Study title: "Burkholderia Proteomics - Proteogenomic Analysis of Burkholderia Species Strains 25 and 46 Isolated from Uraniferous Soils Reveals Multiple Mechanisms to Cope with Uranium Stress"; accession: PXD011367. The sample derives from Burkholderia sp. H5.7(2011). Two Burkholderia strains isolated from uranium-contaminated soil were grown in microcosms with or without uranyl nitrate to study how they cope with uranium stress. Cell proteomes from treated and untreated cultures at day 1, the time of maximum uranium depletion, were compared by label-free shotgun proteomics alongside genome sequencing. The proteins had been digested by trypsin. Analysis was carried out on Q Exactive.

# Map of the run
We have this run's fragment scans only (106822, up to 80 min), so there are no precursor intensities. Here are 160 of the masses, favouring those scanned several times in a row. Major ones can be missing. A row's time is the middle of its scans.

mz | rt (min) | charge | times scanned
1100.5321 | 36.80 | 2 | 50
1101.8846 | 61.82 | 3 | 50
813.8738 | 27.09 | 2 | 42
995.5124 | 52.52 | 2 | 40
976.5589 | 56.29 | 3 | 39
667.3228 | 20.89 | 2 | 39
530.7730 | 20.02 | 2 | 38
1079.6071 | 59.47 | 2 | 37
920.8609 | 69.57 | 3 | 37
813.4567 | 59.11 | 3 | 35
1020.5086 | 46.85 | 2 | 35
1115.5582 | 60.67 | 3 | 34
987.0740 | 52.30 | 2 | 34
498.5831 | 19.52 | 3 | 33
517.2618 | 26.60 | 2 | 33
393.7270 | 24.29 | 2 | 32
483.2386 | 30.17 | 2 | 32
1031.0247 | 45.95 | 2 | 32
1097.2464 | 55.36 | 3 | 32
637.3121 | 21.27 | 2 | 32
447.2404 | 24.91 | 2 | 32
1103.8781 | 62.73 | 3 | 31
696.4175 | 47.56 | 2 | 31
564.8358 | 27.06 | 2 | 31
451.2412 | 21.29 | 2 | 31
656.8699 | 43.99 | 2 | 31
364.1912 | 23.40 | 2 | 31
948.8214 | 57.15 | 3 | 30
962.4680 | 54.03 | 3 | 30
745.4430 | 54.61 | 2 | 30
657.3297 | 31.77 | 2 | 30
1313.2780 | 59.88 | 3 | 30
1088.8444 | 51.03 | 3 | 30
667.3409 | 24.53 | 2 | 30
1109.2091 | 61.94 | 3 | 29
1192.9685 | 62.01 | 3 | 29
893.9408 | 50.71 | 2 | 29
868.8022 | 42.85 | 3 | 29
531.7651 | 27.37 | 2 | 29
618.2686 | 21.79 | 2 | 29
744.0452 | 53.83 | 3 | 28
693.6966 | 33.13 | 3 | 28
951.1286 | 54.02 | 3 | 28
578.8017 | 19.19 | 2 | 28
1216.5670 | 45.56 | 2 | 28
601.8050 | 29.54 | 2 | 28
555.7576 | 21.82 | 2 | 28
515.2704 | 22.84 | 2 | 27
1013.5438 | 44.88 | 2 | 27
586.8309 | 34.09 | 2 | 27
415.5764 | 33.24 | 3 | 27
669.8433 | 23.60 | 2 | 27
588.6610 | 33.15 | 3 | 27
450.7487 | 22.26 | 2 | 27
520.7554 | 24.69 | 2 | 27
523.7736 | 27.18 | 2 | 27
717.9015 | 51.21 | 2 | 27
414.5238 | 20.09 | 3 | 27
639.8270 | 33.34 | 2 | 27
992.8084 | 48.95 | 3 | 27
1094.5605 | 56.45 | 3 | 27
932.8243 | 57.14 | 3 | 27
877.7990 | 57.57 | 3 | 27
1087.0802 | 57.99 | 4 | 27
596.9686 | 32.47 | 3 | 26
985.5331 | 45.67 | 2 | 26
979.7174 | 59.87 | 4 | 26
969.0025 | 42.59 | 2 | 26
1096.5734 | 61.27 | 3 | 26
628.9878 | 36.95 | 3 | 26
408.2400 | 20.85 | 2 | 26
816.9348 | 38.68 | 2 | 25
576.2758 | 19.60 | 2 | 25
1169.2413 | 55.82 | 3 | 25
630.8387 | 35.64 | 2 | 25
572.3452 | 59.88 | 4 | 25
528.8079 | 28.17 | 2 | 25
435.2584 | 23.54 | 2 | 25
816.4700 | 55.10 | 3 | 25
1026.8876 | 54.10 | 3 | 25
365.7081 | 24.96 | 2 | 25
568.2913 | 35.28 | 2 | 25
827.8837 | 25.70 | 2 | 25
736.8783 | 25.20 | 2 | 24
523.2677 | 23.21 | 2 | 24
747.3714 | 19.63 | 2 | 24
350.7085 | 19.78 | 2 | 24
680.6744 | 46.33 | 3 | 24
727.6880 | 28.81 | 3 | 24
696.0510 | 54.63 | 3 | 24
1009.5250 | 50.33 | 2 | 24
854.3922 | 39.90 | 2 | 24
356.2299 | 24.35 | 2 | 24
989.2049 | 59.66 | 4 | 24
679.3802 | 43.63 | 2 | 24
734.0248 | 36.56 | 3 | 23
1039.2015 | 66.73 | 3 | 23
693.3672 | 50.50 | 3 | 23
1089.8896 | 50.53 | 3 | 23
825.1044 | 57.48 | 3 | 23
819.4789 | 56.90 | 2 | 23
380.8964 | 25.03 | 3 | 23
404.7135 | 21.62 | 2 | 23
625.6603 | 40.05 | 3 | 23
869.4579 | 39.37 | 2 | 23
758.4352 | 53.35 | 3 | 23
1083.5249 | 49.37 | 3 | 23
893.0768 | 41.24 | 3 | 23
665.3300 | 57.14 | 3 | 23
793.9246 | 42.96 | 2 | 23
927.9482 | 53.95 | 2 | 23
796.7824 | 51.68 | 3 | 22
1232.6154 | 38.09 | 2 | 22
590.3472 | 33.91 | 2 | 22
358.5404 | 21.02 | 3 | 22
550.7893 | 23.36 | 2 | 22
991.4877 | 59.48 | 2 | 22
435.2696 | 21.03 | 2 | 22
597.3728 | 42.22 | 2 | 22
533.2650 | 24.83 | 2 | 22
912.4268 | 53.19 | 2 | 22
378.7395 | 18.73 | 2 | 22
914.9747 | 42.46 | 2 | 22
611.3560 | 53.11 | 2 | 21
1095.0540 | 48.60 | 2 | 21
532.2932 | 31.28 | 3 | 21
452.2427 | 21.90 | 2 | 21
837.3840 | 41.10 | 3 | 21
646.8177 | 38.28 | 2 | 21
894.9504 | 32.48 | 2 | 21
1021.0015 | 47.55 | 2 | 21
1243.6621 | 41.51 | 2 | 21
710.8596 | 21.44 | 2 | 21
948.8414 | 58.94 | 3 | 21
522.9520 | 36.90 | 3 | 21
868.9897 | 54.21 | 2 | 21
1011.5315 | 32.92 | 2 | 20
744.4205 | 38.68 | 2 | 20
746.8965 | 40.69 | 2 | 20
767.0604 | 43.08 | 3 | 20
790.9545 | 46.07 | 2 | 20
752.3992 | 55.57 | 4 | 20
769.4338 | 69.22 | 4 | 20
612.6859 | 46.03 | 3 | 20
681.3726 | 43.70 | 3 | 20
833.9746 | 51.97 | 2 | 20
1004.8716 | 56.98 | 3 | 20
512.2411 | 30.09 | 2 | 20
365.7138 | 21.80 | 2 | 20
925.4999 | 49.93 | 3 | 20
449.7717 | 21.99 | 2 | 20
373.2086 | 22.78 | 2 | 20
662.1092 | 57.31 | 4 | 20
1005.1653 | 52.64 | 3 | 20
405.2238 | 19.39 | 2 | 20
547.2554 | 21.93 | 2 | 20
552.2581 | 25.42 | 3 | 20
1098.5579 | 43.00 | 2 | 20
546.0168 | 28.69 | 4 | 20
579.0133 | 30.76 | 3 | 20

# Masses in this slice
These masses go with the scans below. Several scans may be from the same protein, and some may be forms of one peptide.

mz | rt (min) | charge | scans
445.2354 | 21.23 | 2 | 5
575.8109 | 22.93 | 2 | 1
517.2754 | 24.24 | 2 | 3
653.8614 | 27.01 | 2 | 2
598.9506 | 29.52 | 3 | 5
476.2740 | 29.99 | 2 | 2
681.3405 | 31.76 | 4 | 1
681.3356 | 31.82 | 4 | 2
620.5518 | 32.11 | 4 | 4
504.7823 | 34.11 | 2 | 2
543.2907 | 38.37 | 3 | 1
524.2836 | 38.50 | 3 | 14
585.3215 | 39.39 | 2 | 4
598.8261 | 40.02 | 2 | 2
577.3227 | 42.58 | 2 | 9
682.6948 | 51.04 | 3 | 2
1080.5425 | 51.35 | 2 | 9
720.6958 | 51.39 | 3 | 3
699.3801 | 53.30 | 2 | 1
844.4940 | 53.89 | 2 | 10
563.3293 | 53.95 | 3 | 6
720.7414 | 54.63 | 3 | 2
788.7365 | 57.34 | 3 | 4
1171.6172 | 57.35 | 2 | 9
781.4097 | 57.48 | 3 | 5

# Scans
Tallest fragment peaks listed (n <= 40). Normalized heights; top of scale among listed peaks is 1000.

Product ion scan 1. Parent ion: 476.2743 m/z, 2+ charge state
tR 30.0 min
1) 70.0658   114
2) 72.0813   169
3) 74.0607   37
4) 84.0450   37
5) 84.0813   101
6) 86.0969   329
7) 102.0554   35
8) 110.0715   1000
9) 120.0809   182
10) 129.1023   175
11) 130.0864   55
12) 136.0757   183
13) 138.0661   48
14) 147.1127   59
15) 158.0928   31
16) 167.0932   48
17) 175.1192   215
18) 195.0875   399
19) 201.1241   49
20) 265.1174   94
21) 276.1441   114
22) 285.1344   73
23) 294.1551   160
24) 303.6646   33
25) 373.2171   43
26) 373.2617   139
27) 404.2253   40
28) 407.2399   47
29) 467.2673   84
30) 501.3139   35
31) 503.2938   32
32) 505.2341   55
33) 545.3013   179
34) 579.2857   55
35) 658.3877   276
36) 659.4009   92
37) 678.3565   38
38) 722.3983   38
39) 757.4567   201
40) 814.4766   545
Peaks accounted for: 110.0715 -> H immonium, 814.4766 -> y8+, 195.0875 -> b2+, 86.0969 -> L/I immonium, 658.3877 -> y6+, 175.1192 -> y1+, 757.4567 -> y7+, 545.3013 -> y5+, 72.0813 -> V immonium, 294.1551 -> b3+, 276.1441 -> b3-H2O+, 467.2673 -> p-H2O++, 579.2857 -> b6+, 167.0932 -> a2+, 407.2399 -> b4+, 678.3565 -> b7+, 158.0928 -> y1-NH3+
Candidates, best first:
1) HGVIGDVVR	very strong, 99%
Protein: a variant or close relative of Protein translocase subunit SecA (secA, A0AB73FRY0, Burkholderia ubonensis)

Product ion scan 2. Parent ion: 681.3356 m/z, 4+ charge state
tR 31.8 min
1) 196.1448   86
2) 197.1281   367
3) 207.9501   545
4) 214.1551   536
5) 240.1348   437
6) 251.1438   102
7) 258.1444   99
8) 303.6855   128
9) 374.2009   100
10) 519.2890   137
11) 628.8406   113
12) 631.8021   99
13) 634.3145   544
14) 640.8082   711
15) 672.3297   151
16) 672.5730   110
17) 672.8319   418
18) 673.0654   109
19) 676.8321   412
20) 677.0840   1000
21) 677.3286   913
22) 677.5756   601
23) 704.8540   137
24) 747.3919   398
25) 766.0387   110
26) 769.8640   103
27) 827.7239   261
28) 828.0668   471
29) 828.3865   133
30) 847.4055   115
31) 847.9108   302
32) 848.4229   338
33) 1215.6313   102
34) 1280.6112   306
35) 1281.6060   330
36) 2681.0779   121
Peaks accounted for: 677.0840 -> p-NH3++++, 677.3286 -> p-NH3++++ isotope, 640.8082 -> y11++, 677.5756 -> p-NH3++++ 2nd isotope, 634.3145 -> y5+, 214.1551 -> a2+, 240.1348 -> internal EK-H2O, 676.8321 -> p-H2O++++, 747.3919 -> y6+, 1281.6060 -> y11+ isotope, 1280.6112 -> y11+, 847.9108 -> b17-NH3++, 827.7239 -> y23+++, 519.2890 -> y4+, 704.8540 -> y12++, 847.4055 -> b17-H2O++, 251.1438 -> y4-H2O++, 374.2009 -> y6++, 258.1444 -> internal EK, 631.8021 -> y11-H2O++
Candidates, best first:
1) QIGEEKADGTGVEKPGDYTLDEKSR	strong, 90%
Protein: a variant or close relative of Protein translocase subunit SecA (secA, A0AB73FRY0, Burkholderia ubonensis)

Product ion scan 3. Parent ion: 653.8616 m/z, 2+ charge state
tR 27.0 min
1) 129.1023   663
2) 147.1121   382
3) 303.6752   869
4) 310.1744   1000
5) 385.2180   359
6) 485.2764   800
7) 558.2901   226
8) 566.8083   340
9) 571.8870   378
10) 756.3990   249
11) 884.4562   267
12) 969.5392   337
Peaks accounted for: 310.1744 -> y2+, 129.1023 -> y1-H2O+, 147.1121 -> y1+, 385.2180 -> b3+, 884.4562 -> b7+, 756.3990 -> b6+
Candidates, best first:
1) RIDKQDQIYK	very strong, 99%
Protein: Protein translocase subunit SecA (secA, A0AB73FRY0, Burkholderia ubonensis)

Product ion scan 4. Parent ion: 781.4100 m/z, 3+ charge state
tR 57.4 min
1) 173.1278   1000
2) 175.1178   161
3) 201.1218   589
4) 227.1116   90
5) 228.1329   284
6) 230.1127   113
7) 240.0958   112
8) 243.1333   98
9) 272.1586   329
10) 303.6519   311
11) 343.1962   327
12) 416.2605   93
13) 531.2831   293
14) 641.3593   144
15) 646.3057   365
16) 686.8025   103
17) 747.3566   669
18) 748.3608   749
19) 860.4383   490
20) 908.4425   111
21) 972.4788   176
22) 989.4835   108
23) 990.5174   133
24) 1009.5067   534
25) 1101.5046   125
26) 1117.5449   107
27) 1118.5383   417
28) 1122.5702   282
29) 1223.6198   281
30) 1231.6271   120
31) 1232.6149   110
Peaks accounted for: 173.1278 -> a2+, 747.3566 -> y6+, 201.1218 -> b2+, 860.4383 -> y7+, 646.3057 -> y5+, 272.1586 -> b3+, 343.1962 -> b4+, 531.2831 -> y4+, 228.1329 -> internal IN, 175.1178 -> y1+, 641.3593 -> b7+, 230.1127 -> internal TQ, 1117.5449 -> y9+, 243.1333 -> internal LE, 416.2605 -> y3+
Candidates, best first:
1) TVAAINALETQIEQLTDDQLR	very strong, 99%
Protein: a variant or close relative of Protein translocase subunit SecA (secA, A0AB73FRY0, Burkholderia ubonensis)

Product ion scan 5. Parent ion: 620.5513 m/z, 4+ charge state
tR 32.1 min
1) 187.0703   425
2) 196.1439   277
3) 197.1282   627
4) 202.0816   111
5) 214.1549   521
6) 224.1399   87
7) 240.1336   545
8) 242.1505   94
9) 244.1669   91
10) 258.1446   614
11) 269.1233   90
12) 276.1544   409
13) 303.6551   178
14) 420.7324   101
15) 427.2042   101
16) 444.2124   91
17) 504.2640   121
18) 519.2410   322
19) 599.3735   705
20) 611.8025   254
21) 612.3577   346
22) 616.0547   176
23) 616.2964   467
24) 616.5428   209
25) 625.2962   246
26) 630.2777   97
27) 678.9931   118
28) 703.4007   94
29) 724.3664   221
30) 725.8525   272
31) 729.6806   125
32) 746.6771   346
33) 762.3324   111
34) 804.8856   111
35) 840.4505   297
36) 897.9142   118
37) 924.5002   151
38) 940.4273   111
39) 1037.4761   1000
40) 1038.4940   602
Compared with scan 2, the neutral mass is about 243.14 Da lighter. Moved by the same mass, divided by the ion's charge: that scan's y4+ to 276.1544 (y2+ here), y6+ to 504.2640 (y4+ here), y11+ to 1037.4761 (y9+ here), y11++ to 519.2410 (y9++ here), y23+++ to 746.6771 (y21+++ here).
Peaks accounted for: 1037.4761 -> y9+, 258.1446 -> y2-H2O+, 214.1549 -> a2+, 616.2964 -> p-NH3++++, 187.0703 -> internal GE, 276.1544 -> y2+, 746.6771 -> y21+++, 519.2410 -> y9++, 725.8525 -> y13++, 616.5428 -> p-NH3++++ isotope, 616.0547 -> p-H2O++++, 504.2640 -> y4+, 897.9142 -> y17++, 804.8856 -> y15++, 940.4273 -> y8+, 427.2042 -> b8-H2O++, 242.1505 -> b2+, 224.1399 -> b2-H2O+
Candidates, best first:
1) QIGEEKADGTGVEKPGDYTLDEK	strong, 90%
Protein: Protein translocase subunit SecA (secA, A0AB73FRY0, Burkholderia ubonensis)

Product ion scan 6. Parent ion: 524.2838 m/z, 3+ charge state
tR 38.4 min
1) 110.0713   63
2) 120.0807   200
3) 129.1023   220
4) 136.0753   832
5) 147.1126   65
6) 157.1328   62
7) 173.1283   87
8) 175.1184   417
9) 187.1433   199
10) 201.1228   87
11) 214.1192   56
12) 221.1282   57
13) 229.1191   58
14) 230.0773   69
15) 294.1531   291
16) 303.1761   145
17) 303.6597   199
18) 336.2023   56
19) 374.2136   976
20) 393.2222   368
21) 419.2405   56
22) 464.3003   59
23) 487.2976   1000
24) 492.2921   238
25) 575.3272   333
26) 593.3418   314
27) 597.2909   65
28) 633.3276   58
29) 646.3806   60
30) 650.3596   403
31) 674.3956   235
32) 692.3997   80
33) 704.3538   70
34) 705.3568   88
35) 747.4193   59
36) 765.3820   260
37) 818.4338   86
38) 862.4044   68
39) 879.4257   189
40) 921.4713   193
Peaks accounted for: 487.2976 -> y4+, 374.2136 -> y3+, 136.0753 -> Y immonium, 175.1184 -> y1+, 650.3596 -> y5+, 393.2222 -> b4+, 575.3272 -> b6-H2O+, 593.3418 -> b6+, 294.1531 -> b3+, 765.3820 -> y6+, 492.2921 -> b5+, 674.3956 -> b7-H2O+, 129.1023 -> a2+, 921.4713 -> b9+, 879.4257 -> y7+, 303.1761 -> y2+, 201.1228 -> internal VT, 173.1283 -> internal VT-CO, 692.3997 -> b7+, 230.0773 -> internal ND, 862.4044 -> y7-NH3+, 110.0713 -> H immonium, 633.3276 -> y5-NH3+, 214.1192 -> internal VN, 336.2023 -> internal VHV
Candidates, best first:
1) GVHVVTVNDYLAQR	very strong, 99%
Protein: Protein translocase subunit SecA (secA, A0AB73FRY0, Burkholderia ubonensis)

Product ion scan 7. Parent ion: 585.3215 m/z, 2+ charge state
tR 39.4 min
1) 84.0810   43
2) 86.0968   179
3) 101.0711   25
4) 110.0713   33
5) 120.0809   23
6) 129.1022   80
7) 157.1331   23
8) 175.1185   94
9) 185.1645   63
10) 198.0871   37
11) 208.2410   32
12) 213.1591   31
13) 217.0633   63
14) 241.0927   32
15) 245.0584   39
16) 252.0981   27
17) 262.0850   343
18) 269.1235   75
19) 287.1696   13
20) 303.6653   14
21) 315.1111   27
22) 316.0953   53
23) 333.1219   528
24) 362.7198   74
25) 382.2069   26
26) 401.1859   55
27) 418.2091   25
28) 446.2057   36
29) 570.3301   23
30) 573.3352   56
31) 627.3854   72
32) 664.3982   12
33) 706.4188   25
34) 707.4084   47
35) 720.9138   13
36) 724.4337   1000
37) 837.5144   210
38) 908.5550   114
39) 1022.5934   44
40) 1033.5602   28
Peaks accounted for: 724.4337 -> y6+, 333.1219 -> b3+, 262.0850 -> b2+, 837.5144 -> y7+, 86.0968 -> L/I immonium, 908.5550 -> y8+, 175.1185 -> y1+, 269.1235 -> b3-CH4SO+, 362.7198 -> y6++, 627.3854 -> y5+, 316.0953 -> b3-NH3+, 707.4084 -> y6-NH3+, 1022.5934 -> y9+, 245.0584 -> b2-NH3+, 198.0871 -> b2-CH4SO+, 446.2057 -> b4+, 315.1111 -> b3-H2O+, 382.2069 -> b4-CH4SO+, 706.4188 -> y6-H2O+, 418.2091 -> a4+
Candidates, best first:
1) M[Oxidation]NALPPLLER	very strong, 99%
Protein: Protein translocase subunit SecA (secA, A0AB73FRY0, Burkholderia ubonensis)

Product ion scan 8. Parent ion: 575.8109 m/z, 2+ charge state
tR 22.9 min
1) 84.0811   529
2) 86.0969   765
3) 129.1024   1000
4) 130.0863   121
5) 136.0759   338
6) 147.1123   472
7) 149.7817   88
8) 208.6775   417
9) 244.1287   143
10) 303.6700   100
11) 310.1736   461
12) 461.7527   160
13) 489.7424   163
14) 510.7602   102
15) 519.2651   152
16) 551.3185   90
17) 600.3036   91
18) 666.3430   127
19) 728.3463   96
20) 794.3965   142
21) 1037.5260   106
Compared with scan 3, this peptide measures about 156.10 Da lighter. The peaks in common include scan 3's y1+ and y2+. Shifted by that mass: that scan's b6+ to 600.3036 (b5+ here), b7+ to 728.3463 (b6+ here).
Peaks accounted for: 129.1024 -> y1-H2O+, 86.0969 -> L/I immonium, 84.0811 -> K-NH3 immonium, 147.1123 -> y1+, 310.1736 -> y2+, 136.0759 -> Y immonium, 461.7527 -> y7++, 519.2651 -> y8++, 244.1287 -> internal DK, 794.3965 -> y6+, 666.3430 -> y5+, 130.0863 -> y1-NH3+, 1037.5260 -> y8+, 510.7602 -> y8-NH3++, 728.3463 -> b6+, 600.3036 -> b5+, 551.3185 -> y4+
Candidates, best first:
1) IDKQDQIYK	very strong, 99%
Protein: Protein translocase subunit SecA (secA, A0AB73FRY0, Burkholderia ubonensis)

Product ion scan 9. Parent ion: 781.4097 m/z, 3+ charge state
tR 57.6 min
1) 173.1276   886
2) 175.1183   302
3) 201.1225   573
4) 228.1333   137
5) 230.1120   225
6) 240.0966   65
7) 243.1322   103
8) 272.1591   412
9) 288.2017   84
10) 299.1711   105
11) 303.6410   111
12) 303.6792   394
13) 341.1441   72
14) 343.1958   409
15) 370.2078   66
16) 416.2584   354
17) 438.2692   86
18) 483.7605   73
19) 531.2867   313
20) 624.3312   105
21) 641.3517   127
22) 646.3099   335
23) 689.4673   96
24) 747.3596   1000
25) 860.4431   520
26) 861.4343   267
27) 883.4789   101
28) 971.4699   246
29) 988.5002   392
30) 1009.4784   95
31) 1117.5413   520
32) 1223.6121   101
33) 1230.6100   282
Same precursor as scan 4 and at about the same time. Recurring here: scan 4's b4+, y1+, y3+, y4+, y5+, y6+, y7+ and y9+.
Peaks accounted for: 747.3596 -> y6+, 173.1276 -> a2+, 201.1225 -> b2+, 860.4431 -> y7+, 1117.5413 -> y9+, 272.1591 -> b3+, 343.1958 -> b4+, 988.5002 -> y8+, 416.2584 -> y3+, 646.3099 -> y5+, 531.2867 -> y4+, 175.1183 -> y1+, 971.4699 -> y8-NH3+, 230.1120 -> internal TQ, 228.1333 -> internal IN, 624.3312 -> b7-NH3+, 299.1711 -> internal AIN, 243.1322 -> internal LE, 883.4789 -> b9+, 438.2692 -> b5-H2O+, 288.2017 -> y2+, 370.2078 -> internal AAIN
Candidates, best first:
1) TVAAINALETQIEQLTDDQLR	very strong, 99%
Protein: a variant or close relative of Protein translocase subunit SecA (secA, A0AB73FRY0, Burkholderia ubonensis)

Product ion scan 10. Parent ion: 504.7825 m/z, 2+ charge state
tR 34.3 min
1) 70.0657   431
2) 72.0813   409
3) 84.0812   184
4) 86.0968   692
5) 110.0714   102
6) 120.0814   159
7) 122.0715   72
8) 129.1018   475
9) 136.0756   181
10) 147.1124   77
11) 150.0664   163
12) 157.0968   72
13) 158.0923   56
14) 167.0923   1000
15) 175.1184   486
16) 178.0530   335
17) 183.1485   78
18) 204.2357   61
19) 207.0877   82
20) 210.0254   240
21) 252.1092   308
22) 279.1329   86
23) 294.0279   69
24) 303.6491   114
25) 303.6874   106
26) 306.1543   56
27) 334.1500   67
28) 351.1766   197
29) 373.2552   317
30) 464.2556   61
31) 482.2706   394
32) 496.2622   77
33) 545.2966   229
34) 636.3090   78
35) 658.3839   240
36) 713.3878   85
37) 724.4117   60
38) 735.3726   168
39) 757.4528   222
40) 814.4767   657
Compared with scan 1, the neutral mass is about 57.02 Da heavier. Shared peaks include that scan's y1+, y5+, y6+, y7+ and y8+. Moved by the same mass: scan 1's b2+ to 252.1092, b3+ to 351.1766, b4+ to 464.2556, b6+ to 636.3090, b7+ to 735.3726.
Peaks accounted for: 167.0923 -> a1+, 86.0968 -> L/I immonium, 814.4767 -> y8+, 175.1184 -> y1+, 129.1018 -> internal GV-CO, 72.0813 -> V immonium, 373.2552 -> y3+, 252.1092 -> b2+, 658.3839 -> y6+, 545.2966 -> y5+, 757.4528 -> y7+, 351.1766 -> b3+, 735.3726 -> b7+, 110.0714 -> H immonium, 636.3090 -> b6+, 496.2622 -> p-NH3++, 157.0968 -> internal GV, 464.2556 -> b4+, 158.0923 -> y1-NH3+
Candidates, best first:
1) H[Carbamidomethyl]GVIGDVVR	moderate, 70%
2) [Carbamidomethyl]-HGVIGDVVR	very weak, 20%
Localization is not certain.
Protein: a variant or close relative of Protein translocase subunit SecA (secA, A0AB73FRY0, Burkholderia ubonensis)

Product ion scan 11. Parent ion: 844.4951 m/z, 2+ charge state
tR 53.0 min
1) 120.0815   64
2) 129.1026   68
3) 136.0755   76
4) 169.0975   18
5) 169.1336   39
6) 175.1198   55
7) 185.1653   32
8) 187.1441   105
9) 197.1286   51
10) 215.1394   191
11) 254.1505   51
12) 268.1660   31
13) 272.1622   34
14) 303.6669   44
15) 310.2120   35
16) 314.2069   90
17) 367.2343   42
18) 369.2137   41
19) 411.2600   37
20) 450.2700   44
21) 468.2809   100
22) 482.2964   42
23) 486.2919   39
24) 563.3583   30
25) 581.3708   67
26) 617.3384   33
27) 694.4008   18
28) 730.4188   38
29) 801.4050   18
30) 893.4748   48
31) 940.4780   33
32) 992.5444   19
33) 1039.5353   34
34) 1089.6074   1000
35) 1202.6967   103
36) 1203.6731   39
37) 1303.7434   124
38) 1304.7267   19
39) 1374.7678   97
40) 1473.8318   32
Peaks accounted for: 1089.6074 -> y10+, 215.1394 -> b2+, 1303.7434 -> y12+, 187.1441 -> a2+, 1202.6967 -> y11+, 468.2809 -> b5-H2O+, 1374.7678 -> y13+, 314.2069 -> b3+, 136.0755 -> Y immonium, 581.3708 -> b6-H2O+, 175.1198 -> y1+, 197.1286 -> b2-H2O+, 254.1505 -> internal VAT-H2O, 893.4748 -> y8+, 367.2343 -> b4-H2O+, 486.2919 -> b5+, 730.4188 -> y7+, 411.2600 -> internal TLPV, 310.2120 -> internal LPV, 272.1622 -> internal VAT, 617.3384 -> y6+, 1473.8318 -> y14+, 992.5444 -> y9+
Candidates, best first:
1) TLVATLPVYLNALSGR	very strong, 99%
Protein: Protein translocase subunit SecA (secA, A0AB73FRY0, Burkholderia ubonensis)

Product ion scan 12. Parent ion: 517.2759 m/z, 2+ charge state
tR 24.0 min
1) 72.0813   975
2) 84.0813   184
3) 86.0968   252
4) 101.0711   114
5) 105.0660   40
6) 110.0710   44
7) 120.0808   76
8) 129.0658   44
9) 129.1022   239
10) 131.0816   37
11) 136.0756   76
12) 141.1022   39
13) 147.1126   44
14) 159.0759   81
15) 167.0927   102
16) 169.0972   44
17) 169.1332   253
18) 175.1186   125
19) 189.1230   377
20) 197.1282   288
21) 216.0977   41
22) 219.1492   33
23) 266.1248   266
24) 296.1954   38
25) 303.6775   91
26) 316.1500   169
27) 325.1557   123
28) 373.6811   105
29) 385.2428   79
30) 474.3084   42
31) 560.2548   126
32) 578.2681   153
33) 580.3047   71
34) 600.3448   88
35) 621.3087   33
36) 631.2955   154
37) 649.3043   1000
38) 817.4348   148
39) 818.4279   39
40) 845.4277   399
Peaks accounted for: none made
Candidates, best first: not identified

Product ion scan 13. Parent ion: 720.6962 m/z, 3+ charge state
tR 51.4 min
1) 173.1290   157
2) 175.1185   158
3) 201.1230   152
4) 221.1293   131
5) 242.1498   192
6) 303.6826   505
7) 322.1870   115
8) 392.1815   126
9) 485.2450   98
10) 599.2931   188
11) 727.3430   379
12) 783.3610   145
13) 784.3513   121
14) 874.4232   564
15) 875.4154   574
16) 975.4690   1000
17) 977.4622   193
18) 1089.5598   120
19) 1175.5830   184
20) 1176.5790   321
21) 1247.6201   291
Peaks accounted for: 975.4690 -> y7+, 874.4232 -> y6+, 727.3430 -> y5+, 242.1498 -> b2+, 599.2931 -> y4+, 1175.5830 -> y9+, 175.1185 -> y1+, 173.1290 -> internal SI-CO, 201.1230 -> internal SI, 783.3610 -> b7-H2O+, 784.3513 -> b7-NH3+, 322.1870 -> y2+, 485.2450 -> y3+
Candidates, best first:
1) IQSENQTLASITFQNYFR	very strong, 99%
Protein: Protein translocase subunit SecA (secA, A0AB73FRY0, Burkholderia ubonensis)

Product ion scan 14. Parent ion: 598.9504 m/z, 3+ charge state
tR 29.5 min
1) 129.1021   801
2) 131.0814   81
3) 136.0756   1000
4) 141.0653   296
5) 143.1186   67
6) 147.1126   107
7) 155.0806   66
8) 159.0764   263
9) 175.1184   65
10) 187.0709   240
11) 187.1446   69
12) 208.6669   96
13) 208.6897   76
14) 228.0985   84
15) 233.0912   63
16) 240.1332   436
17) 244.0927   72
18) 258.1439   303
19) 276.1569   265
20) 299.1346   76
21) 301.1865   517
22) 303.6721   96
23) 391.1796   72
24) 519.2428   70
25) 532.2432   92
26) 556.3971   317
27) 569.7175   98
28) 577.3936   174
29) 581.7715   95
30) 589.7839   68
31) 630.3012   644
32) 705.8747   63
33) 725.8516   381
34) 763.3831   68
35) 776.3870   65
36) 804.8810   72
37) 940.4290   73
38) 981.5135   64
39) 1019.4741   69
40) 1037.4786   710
Against scan 5, this peptide measures about 684.35 Da lighter. Recurring here: scan 5's y2+, y8+, y9+, y9++, y13++ and y15++.
Peaks accounted for: 136.0756 -> Y immonium, 129.1021 -> y1-H2O+, 1037.4786 -> y9+, 725.8516 -> y13++, 258.1439 -> y2-H2O+, 276.1569 -> y2+, 159.0764 -> a2+, 187.0709 -> b2+, 147.1126 -> y1+, 940.4290 -> y8+, 804.8810 -> y15++, 391.1796 -> y3+, 244.0927 -> b3+, 519.2428 -> y9++, 1019.4741 -> y9-H2O+, 155.0806 -> internal PG, 776.3870 -> y14++
Candidates, best first:
1) ADGTGVEKPGDYTLDEK	very strong, 99%
Protein: Protein translocase subunit SecA (secA, A0AB73FRY0, Burkholderia ubonensis)

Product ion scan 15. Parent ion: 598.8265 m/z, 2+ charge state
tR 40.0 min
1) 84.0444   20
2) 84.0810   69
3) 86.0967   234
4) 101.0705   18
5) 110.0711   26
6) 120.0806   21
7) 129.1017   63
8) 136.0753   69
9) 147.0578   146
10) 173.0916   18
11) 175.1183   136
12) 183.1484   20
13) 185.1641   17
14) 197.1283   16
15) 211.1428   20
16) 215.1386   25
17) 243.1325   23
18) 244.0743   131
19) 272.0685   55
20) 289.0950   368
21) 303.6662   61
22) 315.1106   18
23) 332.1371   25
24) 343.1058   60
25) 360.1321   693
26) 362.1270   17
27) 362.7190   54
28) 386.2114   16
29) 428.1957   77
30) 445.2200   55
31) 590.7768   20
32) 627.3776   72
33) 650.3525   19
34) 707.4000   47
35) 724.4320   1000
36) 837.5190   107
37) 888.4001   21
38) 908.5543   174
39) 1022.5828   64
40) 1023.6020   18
Compared with scan 7, this peptide measures about 27.01 Da heavier. Recurring here: that scan's y1+, y5+, y6+, y6++, y7+ and y8+. Moved by the same mass: scan 7's b2+ to 289.0950, b3+ to 360.1321.
Peaks accounted for: 724.4320 -> y6+, 360.1321 -> b3+, 289.0950 -> b2+, 86.0967 -> L/I immonium, 908.5543 -> y8+, 147.0578 -> a1+, 175.1183 -> y1+, 837.5190 -> y7+, 627.3776 -> y5+, 343.1058 -> b3-NH3+, 272.0685 -> b2-NH3+, 362.7190 -> y6++, 707.4000 -> y6-NH3+, 332.1371 -> a3+, 215.1386 -> internal LE-CO, 243.1325 -> internal LE, 211.1428 -> internal LP, 183.1484 -> internal LP-CO, 84.0444 -> E-H2O immonium
Candidates, best first:
1) [Carbamyl]-MNALPPLLER	moderate, 80%
2) something else	very weak, 20%
Protein: Protein translocase subunit SecA (secA, A0AB73FRY0, Burkholderia ubonensis), if the peptide is right

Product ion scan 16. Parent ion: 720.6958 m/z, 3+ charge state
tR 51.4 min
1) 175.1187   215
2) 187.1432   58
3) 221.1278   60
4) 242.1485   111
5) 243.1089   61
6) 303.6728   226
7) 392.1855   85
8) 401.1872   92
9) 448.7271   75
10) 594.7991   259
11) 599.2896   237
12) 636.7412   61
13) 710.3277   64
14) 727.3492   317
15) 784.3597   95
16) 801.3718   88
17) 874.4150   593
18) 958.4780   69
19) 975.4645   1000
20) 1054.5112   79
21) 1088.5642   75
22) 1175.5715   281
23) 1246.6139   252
The same precursor as scan 13 and at about the same time. Recurring here: scan 13's b2+, y1+, y4+, y5+, y6+, y7+ and y9+.
Peaks accounted for: 975.4645 -> y7+, 874.4150 -> y6+, 727.3492 -> y5+, 1175.5715 -> y9+, 1246.6139 -> y10+, 599.2896 -> y4+, 175.1187 -> y1+, 242.1485 -> b2+, 801.3718 -> b7+, 1054.5112 -> b10-H2O+, 710.3277 -> y5-NH3+, 243.1089 -> internal NQ
Candidates, best first:
1) IQSENQTLASITFQNYFR	very strong, 99%
Protein: Protein translocase subunit SecA (secA, A0AB73FRY0, Burkholderia ubonensis)

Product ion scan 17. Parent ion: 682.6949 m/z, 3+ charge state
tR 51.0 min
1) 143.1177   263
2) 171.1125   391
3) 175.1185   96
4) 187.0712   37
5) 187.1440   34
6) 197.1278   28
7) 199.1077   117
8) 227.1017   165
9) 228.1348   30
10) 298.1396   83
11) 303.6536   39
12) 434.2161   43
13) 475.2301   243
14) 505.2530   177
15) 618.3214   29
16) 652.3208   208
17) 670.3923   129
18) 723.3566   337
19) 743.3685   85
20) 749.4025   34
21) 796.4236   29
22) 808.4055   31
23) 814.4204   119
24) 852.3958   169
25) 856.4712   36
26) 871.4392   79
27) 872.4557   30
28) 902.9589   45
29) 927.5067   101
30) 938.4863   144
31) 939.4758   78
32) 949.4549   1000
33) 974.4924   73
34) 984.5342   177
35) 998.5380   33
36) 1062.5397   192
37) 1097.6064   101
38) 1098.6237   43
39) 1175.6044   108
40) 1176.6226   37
Peaks accounted for: 949.4549 -> y8+, 171.1125 -> b2+, 723.3566 -> y6+, 143.1177 -> a2+, 475.2301 -> y8++, 652.3208 -> y5+, 1062.5397 -> y9+, 984.5342 -> b10+, 505.2530 -> y4+, 852.3958 -> y7+, 227.1017 -> internal PE, 938.4863 -> y17++, 199.1077 -> internal PE-CO, 1175.6044 -> y10+, 1097.6064 -> b11+, 175.1185 -> y1+, 743.3685 -> b8+, 298.1396 -> internal PEA, 871.4392 -> b9+, 902.9589 -> y16++, 434.2161 -> y3+, 187.0712 -> internal GE, 856.4712 -> b17++
Candidates, best first:
1) VAAGESLDKLLPEAFAVC[Carbamidomethyl]R	very strong, 99%
Protein: a variant or close relative of Protein translocase subunit SecA (secA, A0AB73FRY0, Burkholderia ubonensis)

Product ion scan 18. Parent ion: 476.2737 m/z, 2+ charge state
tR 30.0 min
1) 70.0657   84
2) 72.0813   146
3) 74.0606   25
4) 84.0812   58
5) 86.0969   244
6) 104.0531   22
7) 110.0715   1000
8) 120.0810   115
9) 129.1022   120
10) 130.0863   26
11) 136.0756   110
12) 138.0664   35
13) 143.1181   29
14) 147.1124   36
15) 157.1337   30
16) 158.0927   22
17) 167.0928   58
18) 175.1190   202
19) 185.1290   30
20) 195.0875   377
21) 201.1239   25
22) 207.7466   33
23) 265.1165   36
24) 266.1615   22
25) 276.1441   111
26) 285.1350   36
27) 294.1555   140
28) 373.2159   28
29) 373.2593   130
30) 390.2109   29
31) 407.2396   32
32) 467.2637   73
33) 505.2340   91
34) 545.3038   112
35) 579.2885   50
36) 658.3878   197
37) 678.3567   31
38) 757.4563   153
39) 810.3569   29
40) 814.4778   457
The same precursor as scan 1 and at about the same time. The peaks in common include scan 1's b4+, b6+, b7+, y1+, y5+, y6+, y7+ and y8+.
Peaks accounted for: 110.0715 -> H immonium, 814.4778 -> y8+, 195.0875 -> b2+, 86.0969 -> L/I immonium, 175.1190 -> y1+, 658.3878 -> y6+, 757.4563 -> y7+, 72.0813 -> V immonium, 294.1555 -> b3+, 373.2593 -> y3+, 545.3038 -> y5+, 276.1441 -> b3-H2O+, 467.2637 -> p-H2O++, 167.0928 -> a2+, 579.2885 -> b6+, 407.2396 -> b4+, 678.3567 -> b7+, 266.1615 -> a3+, 158.0927 -> y1-NH3+
Candidates, best first:
1) HGVIGDVVR	very strong, 99%
Protein: a variant or close relative of Protein translocase subunit SecA (secA, A0AB73FRY0, Burkholderia ubonensis)

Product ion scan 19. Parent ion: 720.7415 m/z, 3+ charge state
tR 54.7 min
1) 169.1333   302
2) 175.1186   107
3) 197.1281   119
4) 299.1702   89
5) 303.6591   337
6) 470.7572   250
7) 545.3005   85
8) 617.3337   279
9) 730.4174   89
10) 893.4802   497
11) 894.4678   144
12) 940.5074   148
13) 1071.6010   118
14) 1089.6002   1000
Against scan 11, this peptide measures about 472.23 Da heavier. Shared peaks include that scan's y1+, y6+, y7+, y8+ and y10+.
Peaks accounted for: 1089.6002 -> y10+, 893.4802 -> y8+, 169.1333 -> internal PV-CO, 617.3337 -> y6+, 470.7572 -> b10-H2O++, 940.5074 -> b10-H2O+, 197.1281 -> internal PV, 1071.6010 -> b11+, 175.1186 -> y1+, 730.4174 -> y7+, 299.1702 -> internal LNA, 545.3005 -> y10++
Candidates, best first:
1) TGEGKTLVATLPVYLNALSGR	strong, 90%
Protein: Protein translocase subunit SecA (secA, A0AB73FRY0, Burkholderia ubonensis)

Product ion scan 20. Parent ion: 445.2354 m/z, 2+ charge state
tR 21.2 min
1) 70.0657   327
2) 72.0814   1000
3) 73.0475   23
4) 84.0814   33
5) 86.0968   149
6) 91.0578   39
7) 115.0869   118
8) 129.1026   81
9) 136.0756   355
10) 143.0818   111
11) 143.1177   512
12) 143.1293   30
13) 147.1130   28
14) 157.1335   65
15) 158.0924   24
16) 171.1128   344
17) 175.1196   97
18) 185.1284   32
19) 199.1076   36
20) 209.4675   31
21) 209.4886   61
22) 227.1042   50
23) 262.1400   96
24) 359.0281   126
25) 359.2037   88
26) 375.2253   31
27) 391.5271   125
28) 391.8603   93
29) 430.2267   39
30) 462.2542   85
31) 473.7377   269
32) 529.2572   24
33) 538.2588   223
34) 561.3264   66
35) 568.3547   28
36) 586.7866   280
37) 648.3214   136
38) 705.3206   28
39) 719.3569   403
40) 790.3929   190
Peaks accounted for: 72.0814 -> V immonium, 143.1177 -> a2+, 719.3569 -> y7+, 171.1128 -> b2+, 790.3929 -> y8+, 86.0968 -> L/I immonium, 648.3214 -> y6+, 115.0869 -> internal AA-CO, 143.0818 -> internal AA, 262.1400 -> y2+, 462.2542 -> y4+, 129.1026 -> y1-H2O+, 84.0814 -> K-NH3 immonium, 375.2253 -> y3+, 147.1130 -> y1+
Candidates, best first:
1) VAAGESLDK	very strong, 99%
Protein: a variant or close relative of Protein translocase subunit SecA (secA, A0AB73FRY0, Burkholderia ubonensis)

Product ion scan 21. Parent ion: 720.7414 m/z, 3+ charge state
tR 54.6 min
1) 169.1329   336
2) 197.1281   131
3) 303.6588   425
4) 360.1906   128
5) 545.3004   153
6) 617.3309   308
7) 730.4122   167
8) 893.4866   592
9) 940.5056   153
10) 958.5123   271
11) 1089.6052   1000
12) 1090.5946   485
The same precursor as scan 19 and at about the same time. Recurring here: that scan's y6+, y7+, y8+, y10+ and y10++.
Peaks accounted for: 1089.6052 -> y10+, 893.4866 -> y8+, 169.1329 -> internal PV-CO, 617.3309 -> y6+, 958.5123 -> b10+, 730.4122 -> y7+, 545.3004 -> y10++, 940.5056 -> b10-H2O+, 197.1281 -> internal PV, 360.1906 -> internal PVY
Candidates, best first:
1) TGEGKTLVATLPVYLNALSGR	strong, 90%
Protein: Protein translocase subunit SecA (secA, A0AB73FRY0, Burkholderia ubonensis)

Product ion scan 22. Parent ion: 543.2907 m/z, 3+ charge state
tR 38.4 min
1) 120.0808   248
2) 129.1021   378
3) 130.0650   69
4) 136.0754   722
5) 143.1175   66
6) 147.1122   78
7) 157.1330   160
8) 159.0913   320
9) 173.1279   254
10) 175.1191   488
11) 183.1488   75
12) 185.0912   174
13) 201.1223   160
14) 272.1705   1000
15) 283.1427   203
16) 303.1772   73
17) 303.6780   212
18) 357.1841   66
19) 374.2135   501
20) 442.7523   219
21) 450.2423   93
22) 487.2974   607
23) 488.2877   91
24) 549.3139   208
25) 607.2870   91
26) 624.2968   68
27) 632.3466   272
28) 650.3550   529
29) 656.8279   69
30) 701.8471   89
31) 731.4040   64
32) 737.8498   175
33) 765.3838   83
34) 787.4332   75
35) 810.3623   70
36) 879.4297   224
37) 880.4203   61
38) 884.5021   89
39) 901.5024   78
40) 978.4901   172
Peaks accounted for: 136.0754 -> Y immonium, 487.2974 -> y4+, 650.3550 -> b6+, 374.2135 -> y3+, 175.1191 -> y1+, 129.1021 -> a2+, 632.3466 -> b6-H2O+, 173.1279 -> internal VT-CO, 879.4297 -> y7+, 549.3139 -> b5+, 978.4901 -> b9+, 201.1223 -> internal VT, 450.2423 -> b4+, 765.3838 -> y6+, 303.1772 -> y2+, 357.1841 -> y3-NH3+
Candidates, best first:
1) GVH[Carbamidomethyl]VVTVNDYLAQR	weak, 40%
2) [Carbamidomethyl]-GVHVVTVNDYLAQR	very weak, 35%
3) something else	very weak, 25%
Localization is not certain.
Protein: Protein translocase subunit SecA (secA, A0AB73FRY0, Burkholderia ubonensis), if the peptide is right

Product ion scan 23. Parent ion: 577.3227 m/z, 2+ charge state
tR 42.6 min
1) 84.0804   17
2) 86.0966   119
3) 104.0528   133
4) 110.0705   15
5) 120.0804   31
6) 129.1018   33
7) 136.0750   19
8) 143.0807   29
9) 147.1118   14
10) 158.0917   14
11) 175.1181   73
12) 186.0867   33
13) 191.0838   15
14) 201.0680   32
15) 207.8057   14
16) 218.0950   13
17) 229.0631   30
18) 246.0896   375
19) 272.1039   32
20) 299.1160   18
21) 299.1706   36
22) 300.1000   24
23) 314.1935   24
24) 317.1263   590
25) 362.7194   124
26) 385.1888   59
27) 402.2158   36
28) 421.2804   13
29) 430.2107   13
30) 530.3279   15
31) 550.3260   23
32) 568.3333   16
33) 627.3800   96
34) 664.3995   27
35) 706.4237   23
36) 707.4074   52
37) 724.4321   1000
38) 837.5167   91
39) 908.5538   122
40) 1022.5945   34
Against scan 7, the neutral mass is about 16.00 Da lighter. The peaks in common include that scan's y1+, y5+, y6+, y6++, y7+, y8+ and y9+. Shifted by that mass: scan 7's b2+ to 246.0896, b3+ to 317.1263, b4+ to 430.2107.
Peaks accounted for: 724.4321 -> y6+, 317.1263 -> b3+, 246.0896 -> b2+, 104.0528 -> M immonium, 362.7194 -> y6++, 908.5538 -> y8+, 86.0966 -> L/I immonium, 627.3800 -> y5+, 837.5167 -> y7+, 175.1181 -> y1+, 707.4074 -> y6-NH3+, 402.2158 -> a4+, 299.1706 -> internal NAL, 1022.5945 -> y9+, 186.0867 -> internal NA, 229.0631 -> b2-NH3+, 300.1000 -> b3-NH3+, 314.1935 -> y5++, 706.4237 -> y6-H2O+, 299.1160 -> b3-H2O+, 530.3279 -> y4+, 158.0917 -> y1-NH3+, 430.2107 -> b4+, 218.0950 -> a2+, 421.2804 -> internal LPPL
Candidates, best first:
1) MNALPPLLER	very strong, 99%
Protein: Protein translocase subunit SecA (secA, A0AB73FRY0, Burkholderia ubonensis)

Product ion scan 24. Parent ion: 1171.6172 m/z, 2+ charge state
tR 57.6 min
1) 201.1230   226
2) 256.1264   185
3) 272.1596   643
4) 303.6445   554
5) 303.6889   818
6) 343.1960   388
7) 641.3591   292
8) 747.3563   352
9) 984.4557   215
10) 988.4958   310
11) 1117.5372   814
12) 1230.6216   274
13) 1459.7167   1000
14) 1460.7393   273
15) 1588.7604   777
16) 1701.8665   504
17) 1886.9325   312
Same neutral mass as scan 4, in a different charge state and at about the same time. Shared peaks include scan 4's b2+, b3+, b4+, b7+, y6+ and y9+.
Peaks accounted for: 1459.7167 -> y12+, 1117.5372 -> y9+, 1588.7604 -> y13+, 272.1596 -> b3+, 1701.8665 -> y14+, 343.1960 -> b4+, 747.3563 -> y6+, 1886.9325 -> y16+, 988.4958 -> y8+, 641.3591 -> b7+, 1230.6216 -> y10+, 201.1230 -> b2+
Candidates, best first:
1) TVAAINALETQIEQLTDDQLR	very strong, 99%
Protein: a variant or close relative of Protein translocase subunit SecA (secA, A0AB73FRY0, Burkholderia ubonensis)

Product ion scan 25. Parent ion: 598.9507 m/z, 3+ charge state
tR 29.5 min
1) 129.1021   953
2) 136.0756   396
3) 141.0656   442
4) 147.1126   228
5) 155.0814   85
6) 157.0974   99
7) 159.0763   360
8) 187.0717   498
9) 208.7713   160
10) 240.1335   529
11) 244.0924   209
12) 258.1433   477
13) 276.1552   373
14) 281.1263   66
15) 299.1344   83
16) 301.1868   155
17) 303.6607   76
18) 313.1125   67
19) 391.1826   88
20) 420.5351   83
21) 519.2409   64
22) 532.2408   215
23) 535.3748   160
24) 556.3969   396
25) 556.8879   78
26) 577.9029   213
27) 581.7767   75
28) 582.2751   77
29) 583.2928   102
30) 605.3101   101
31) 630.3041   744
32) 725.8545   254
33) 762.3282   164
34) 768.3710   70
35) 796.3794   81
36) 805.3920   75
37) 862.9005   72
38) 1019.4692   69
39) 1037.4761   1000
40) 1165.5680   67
The same precursor as scan 14 and at about the same time. Recurring here: that scan's b2+, b3+, y1+, y2+, y3+, y9+, y9++ and y13++.
Peaks accounted for: 1037.4761 -> y9+, 129.1021 -> y1-H2O+, 187.0717 -> b2+, 258.1433 -> y2-H2O+, 136.0756 -> Y immonium, 276.1552 -> y2+, 159.0763 -> a2+, 725.8545 -> y13++, 147.1126 -> y1+, 244.0924 -> b3+, 583.2928 -> y10++, 605.3101 -> y5+, 157.0974 -> internal GV, 391.1826 -> y3+, 155.0814 -> internal PG, 796.3794 -> y15-NH3++, 768.3710 -> y6+, 1019.4692 -> y9-H2O+, 1165.5680 -> y10+, 519.2409 -> y9++
Candidates, best first:
1) ADGTGVEKPGDYTLDEK	very strong, 99%
Protein: Protein translocase subunit SecA (secA, A0AB73FRY0, Burkholderia ubonensis)

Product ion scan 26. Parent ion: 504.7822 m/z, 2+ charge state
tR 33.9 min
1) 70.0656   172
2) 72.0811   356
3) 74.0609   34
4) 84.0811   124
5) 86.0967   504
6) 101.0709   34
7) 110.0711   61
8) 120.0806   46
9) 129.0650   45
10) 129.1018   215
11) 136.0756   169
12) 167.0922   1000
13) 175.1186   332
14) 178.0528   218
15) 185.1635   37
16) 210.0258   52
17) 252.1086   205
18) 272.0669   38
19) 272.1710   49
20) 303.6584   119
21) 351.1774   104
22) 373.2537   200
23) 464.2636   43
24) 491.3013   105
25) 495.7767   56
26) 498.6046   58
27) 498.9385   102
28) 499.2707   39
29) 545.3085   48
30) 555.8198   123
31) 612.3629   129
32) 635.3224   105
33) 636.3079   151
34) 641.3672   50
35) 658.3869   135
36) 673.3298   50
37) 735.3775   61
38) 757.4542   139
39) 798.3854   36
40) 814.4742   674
Against scan 1, the neutral mass is about 57.02 Da heavier. The peaks in common include that scan's y1+, y5+, y6+, y7+ and y8+. Shifted by that mass: that scan's b2+ to 252.1086, b3+ to 351.1774, b4+ to 464.2636, b6+ to 636.3079, b7+ to 735.3775.
Peaks accounted for: 167.0922 -> a1+, 814.4742 -> y8+, 86.0967 -> L/I immonium, 72.0811 -> V immonium, 175.1186 -> y1+, 252.1086 -> b2+, 373.2537 -> y3+, 636.3079 -> b6+, 757.4542 -> y7+, 658.3869 -> y6+, 351.1774 -> b3+, 735.3775 -> b7+, 110.0711 -> H immonium, 495.7767 -> p-H2O++, 545.3085 -> y5+, 464.2636 -> b4+
Candidates, best first:
1) H[Carbamidomethyl]GVIGDVVR	moderate, 70%
2) [Carbamidomethyl]-HGVIGDVVR	very weak, 20%
Localization is not certain.
Protein: a variant or close relative of Protein translocase subunit SecA (secA, A0AB73FRY0, Burkholderia ubonensis)

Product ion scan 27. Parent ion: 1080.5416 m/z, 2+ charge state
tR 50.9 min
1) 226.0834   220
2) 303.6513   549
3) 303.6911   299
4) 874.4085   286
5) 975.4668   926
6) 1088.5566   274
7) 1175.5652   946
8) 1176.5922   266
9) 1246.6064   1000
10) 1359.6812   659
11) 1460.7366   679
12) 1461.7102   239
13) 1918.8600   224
The same neutral mass as scan 13, at another charge. The peaks in common include scan 13's y6+, y7+ and y9+.
Peaks accounted for: 1246.6064 -> y10+, 1175.5652 -> y9+, 975.4668 -> y7+, 1460.7366 -> y12+, 1359.6812 -> y11+, 874.4085 -> y6+, 1088.5566 -> y8+
Candidates, best first:
1) IQSENQTLASITFQNYFR	strong, 90%
Protein: Protein translocase subunit SecA (secA, A0AB73FRY0, Burkholderia ubonensis)

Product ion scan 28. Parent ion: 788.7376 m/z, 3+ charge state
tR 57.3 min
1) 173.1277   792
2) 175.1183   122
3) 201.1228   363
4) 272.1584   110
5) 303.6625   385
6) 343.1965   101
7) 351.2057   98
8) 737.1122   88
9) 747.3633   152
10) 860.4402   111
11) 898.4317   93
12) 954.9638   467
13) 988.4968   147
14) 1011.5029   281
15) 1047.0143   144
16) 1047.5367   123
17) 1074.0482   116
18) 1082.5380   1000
Peaks accounted for: 1082.5380 -> y19++, 173.1277 -> a2+, 954.9638 -> y16++, 201.1228 -> b2+, 1011.5029 -> y17++, 747.3633 -> y6+, 988.4968 -> y8+, 1047.0143 -> y18++, 175.1183 -> y1+, 860.4402 -> y7+, 272.1584 -> b3+, 343.1965 -> b4+
Candidates, best first:
1) TVAAINALETQIEQLTDDQLR and a sodium ion in place of a proton (+21.982 Da), position not fixed by the fragments	weak, 40%
2) something else	weak, 60%
Protein: a variant or close relative of Protein translocase subunit SecA (secA, A0AB73FRY0, Burkholderia ubonensis), if the peptide is right

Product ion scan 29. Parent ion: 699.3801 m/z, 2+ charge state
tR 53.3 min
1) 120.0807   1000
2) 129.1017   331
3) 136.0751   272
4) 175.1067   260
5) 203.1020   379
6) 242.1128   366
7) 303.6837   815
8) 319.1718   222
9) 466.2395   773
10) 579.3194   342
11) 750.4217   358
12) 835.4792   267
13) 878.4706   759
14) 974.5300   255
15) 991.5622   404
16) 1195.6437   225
Peaks accounted for: 120.0807 -> F immonium, 466.2395 -> y4+, 878.4706 -> y7+, 991.5622 -> y8+, 203.1020 -> b2+, 242.1128 -> b3-H2O+, 750.4217 -> y6+, 579.3194 -> y5+, 175.1067 -> a2+, 974.5300 -> y8-NH3+, 1195.6437 -> y10+, 319.1718 -> y3+
Candidates, best first:
1) TTGFLQK[Carbamyl]IFGSR	strong, 90%
Protein: Protein translocase subunit SecA (secA, A0AB73FRY0, Burkholderia ubonensis)

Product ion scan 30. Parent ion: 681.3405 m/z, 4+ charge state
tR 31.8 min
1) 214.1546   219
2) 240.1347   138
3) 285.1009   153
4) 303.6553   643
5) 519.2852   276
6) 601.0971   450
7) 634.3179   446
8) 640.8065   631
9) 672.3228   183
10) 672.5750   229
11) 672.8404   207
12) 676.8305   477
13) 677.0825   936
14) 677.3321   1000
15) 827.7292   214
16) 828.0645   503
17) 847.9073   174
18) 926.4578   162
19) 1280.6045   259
Same precursor as scan 2 and at about the same time. Shared peaks include scan 2's y4+, y5+, y11+, y11++ and y23+++.
Peaks accounted for: 677.3321 -> p-NH3++++ isotope, 677.0825 -> p-NH3++++, 640.8065 -> y11++, 828.0645 -> y23+++ isotope, 676.8305 -> p-H2O++++, 634.3179 -> y5+, 519.2852 -> y4+, 1280.6045 -> y11+, 214.1546 -> a2+, 827.7292 -> y23+++, 847.9073 -> b17-NH3++, 926.4578 -> y17++
Candidates, best first:
1) QIGEEKADGTGVEKPGDYTLDEKSR	weak, 60%
2) something else	weak, 40%
Protein: a variant or close relative of Protein translocase subunit SecA (secA, A0AB73FRY0, Burkholderia ubonensis), if the peptide is right

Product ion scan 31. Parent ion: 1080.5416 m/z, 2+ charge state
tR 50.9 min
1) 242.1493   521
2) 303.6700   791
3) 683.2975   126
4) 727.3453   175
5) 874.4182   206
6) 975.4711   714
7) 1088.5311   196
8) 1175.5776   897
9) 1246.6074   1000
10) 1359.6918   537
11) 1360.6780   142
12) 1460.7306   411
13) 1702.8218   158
The same precursor as scan 27 and at about the same time. Shared peaks include that scan's y6+, y7+, y9+, y10+, y11+ and y12+.
Peaks accounted for: 1246.6074 -> y10+, 1175.5776 -> y9+, 975.4711 -> y7+, 1359.6918 -> y11+, 242.1493 -> b2+, 1460.7306 -> y12+, 874.4182 -> y6+, 1088.5311 -> y8+, 727.3453 -> y5+, 1702.8218 -> y14+, 683.2975 -> b6-NH3+
Candidates, best first:
1) IQSENQTLASITFQNYFR	very strong, 99%
Protein: Protein translocase subunit SecA (secA, A0AB73FRY0, Burkholderia ubonensis)

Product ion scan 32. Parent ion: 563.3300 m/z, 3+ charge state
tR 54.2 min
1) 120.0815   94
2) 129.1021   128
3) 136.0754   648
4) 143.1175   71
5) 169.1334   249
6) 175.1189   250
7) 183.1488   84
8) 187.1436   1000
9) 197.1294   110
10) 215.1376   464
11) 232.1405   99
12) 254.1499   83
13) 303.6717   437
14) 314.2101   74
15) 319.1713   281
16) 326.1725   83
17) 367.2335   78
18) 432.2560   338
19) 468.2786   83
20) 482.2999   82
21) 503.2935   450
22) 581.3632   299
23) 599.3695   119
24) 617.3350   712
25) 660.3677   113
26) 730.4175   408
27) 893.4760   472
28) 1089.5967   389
Same neutral mass as scan 11, in a different charge state. Shared peaks include scan 11's b2+, b3+, y1+, y6+, y7+, y8+ and y10+.
Peaks accounted for: 187.1436 -> a2+, 617.3350 -> y6+, 136.0754 -> Y immonium, 893.4760 -> y8+, 215.1376 -> b2+, 503.2935 -> y5+, 730.4175 -> y7+, 1089.5967 -> y10+, 432.2560 -> y4+, 581.3632 -> b6-H2O+, 319.1713 -> y3+, 175.1189 -> y1+, 599.3695 -> b6+, 197.1294 -> b2-H2O+, 232.1405 -> y2+, 468.2786 -> b5-H2O+, 367.2335 -> b4-H2O+, 314.2101 -> b3+
Candidates, best first:
1) TLVATLPVYLNALSGR	very strong, 99%
Protein: Protein translocase subunit SecA (secA, A0AB73FRY0, Burkholderia ubonensis)

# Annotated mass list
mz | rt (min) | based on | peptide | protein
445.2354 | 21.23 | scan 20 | VAAGESLDK | a variant or close relative of secA
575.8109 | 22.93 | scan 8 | IDKQDQIYK | secA
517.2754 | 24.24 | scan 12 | unassigned | -
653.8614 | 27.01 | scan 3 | RIDKQDQIYK | secA
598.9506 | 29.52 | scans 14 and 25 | ADGTGVEKPGDYTLDEK | secA
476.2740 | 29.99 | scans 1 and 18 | HGVIGDVVR | a variant or close relative of secA
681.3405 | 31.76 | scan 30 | QIGEEKADGTGVEKPGDYTLDEKSR (uncertain) | a variant or close relative of secA, if the peptide is right
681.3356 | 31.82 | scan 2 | QIGEEKADGTGVEKPGDYTLDEKSR | a variant or close relative of secA
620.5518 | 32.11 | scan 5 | QIGEEKADGTGVEKPGDYTLDEK | secA
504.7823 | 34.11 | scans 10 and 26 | H[Carbamidomethyl]GVIGDVVR (site uncertain) | a variant or close relative of secA
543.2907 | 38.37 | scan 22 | GVH[Carbamidomethyl]VVTVNDYLAQR (only a guess) | secA, if the peptide is right
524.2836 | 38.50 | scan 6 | GVHVVTVNDYLAQR | secA
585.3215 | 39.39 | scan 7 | M[Oxidation]NALPPLLER | secA
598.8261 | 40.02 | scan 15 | [Carbamyl]-MNALPPLLER (uncertain) | secA, if the peptide is right
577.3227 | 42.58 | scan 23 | MNALPPLLER | secA
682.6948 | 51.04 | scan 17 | VAAGESLDKLLPEAFAVC[Carbamidomethyl]R | a variant or close relative of secA
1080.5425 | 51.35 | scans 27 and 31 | IQSENQTLASITFQNYFR | secA
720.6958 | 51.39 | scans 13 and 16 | IQSENQTLASITFQNYFR | secA
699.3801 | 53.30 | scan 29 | TTGFLQK[Carbamyl]IFGSR | secA
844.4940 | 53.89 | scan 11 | TLVATLPVYLNALSGR | secA
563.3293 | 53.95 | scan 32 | TLVATLPVYLNALSGR | secA
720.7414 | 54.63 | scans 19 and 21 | TGEGKTLVATLPVYLNALSGR | secA
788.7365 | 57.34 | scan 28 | TVAAINALETQIEQLTDDQLR and a sodium ion in place of a proton (+21.982 Da), position not fixed by the fragments (only a guess) | a variant or close relative of secA, if the peptide is right
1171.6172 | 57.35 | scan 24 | TVAAINALETQIEQLTDDQLR | a variant or close relative of secA
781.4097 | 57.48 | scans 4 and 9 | TVAAINALETQIEQLTDDQLR | a variant or close relative of secA

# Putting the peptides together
- Scans 1, 2, 3, 4, 5, 6, 7, 8, 9, 10, 11, 13, 14, 16, 17, 18, 19, 20, 21, 23, 24, 25, 26, 27, 29, 31 and 32: 15 peptides of Protein translocase subunit SecA (secA, A0AB73FRY0, Burkholderia ubonensis) or of its close relatives. Scans 15, 22, 28 and 30 may belong here too.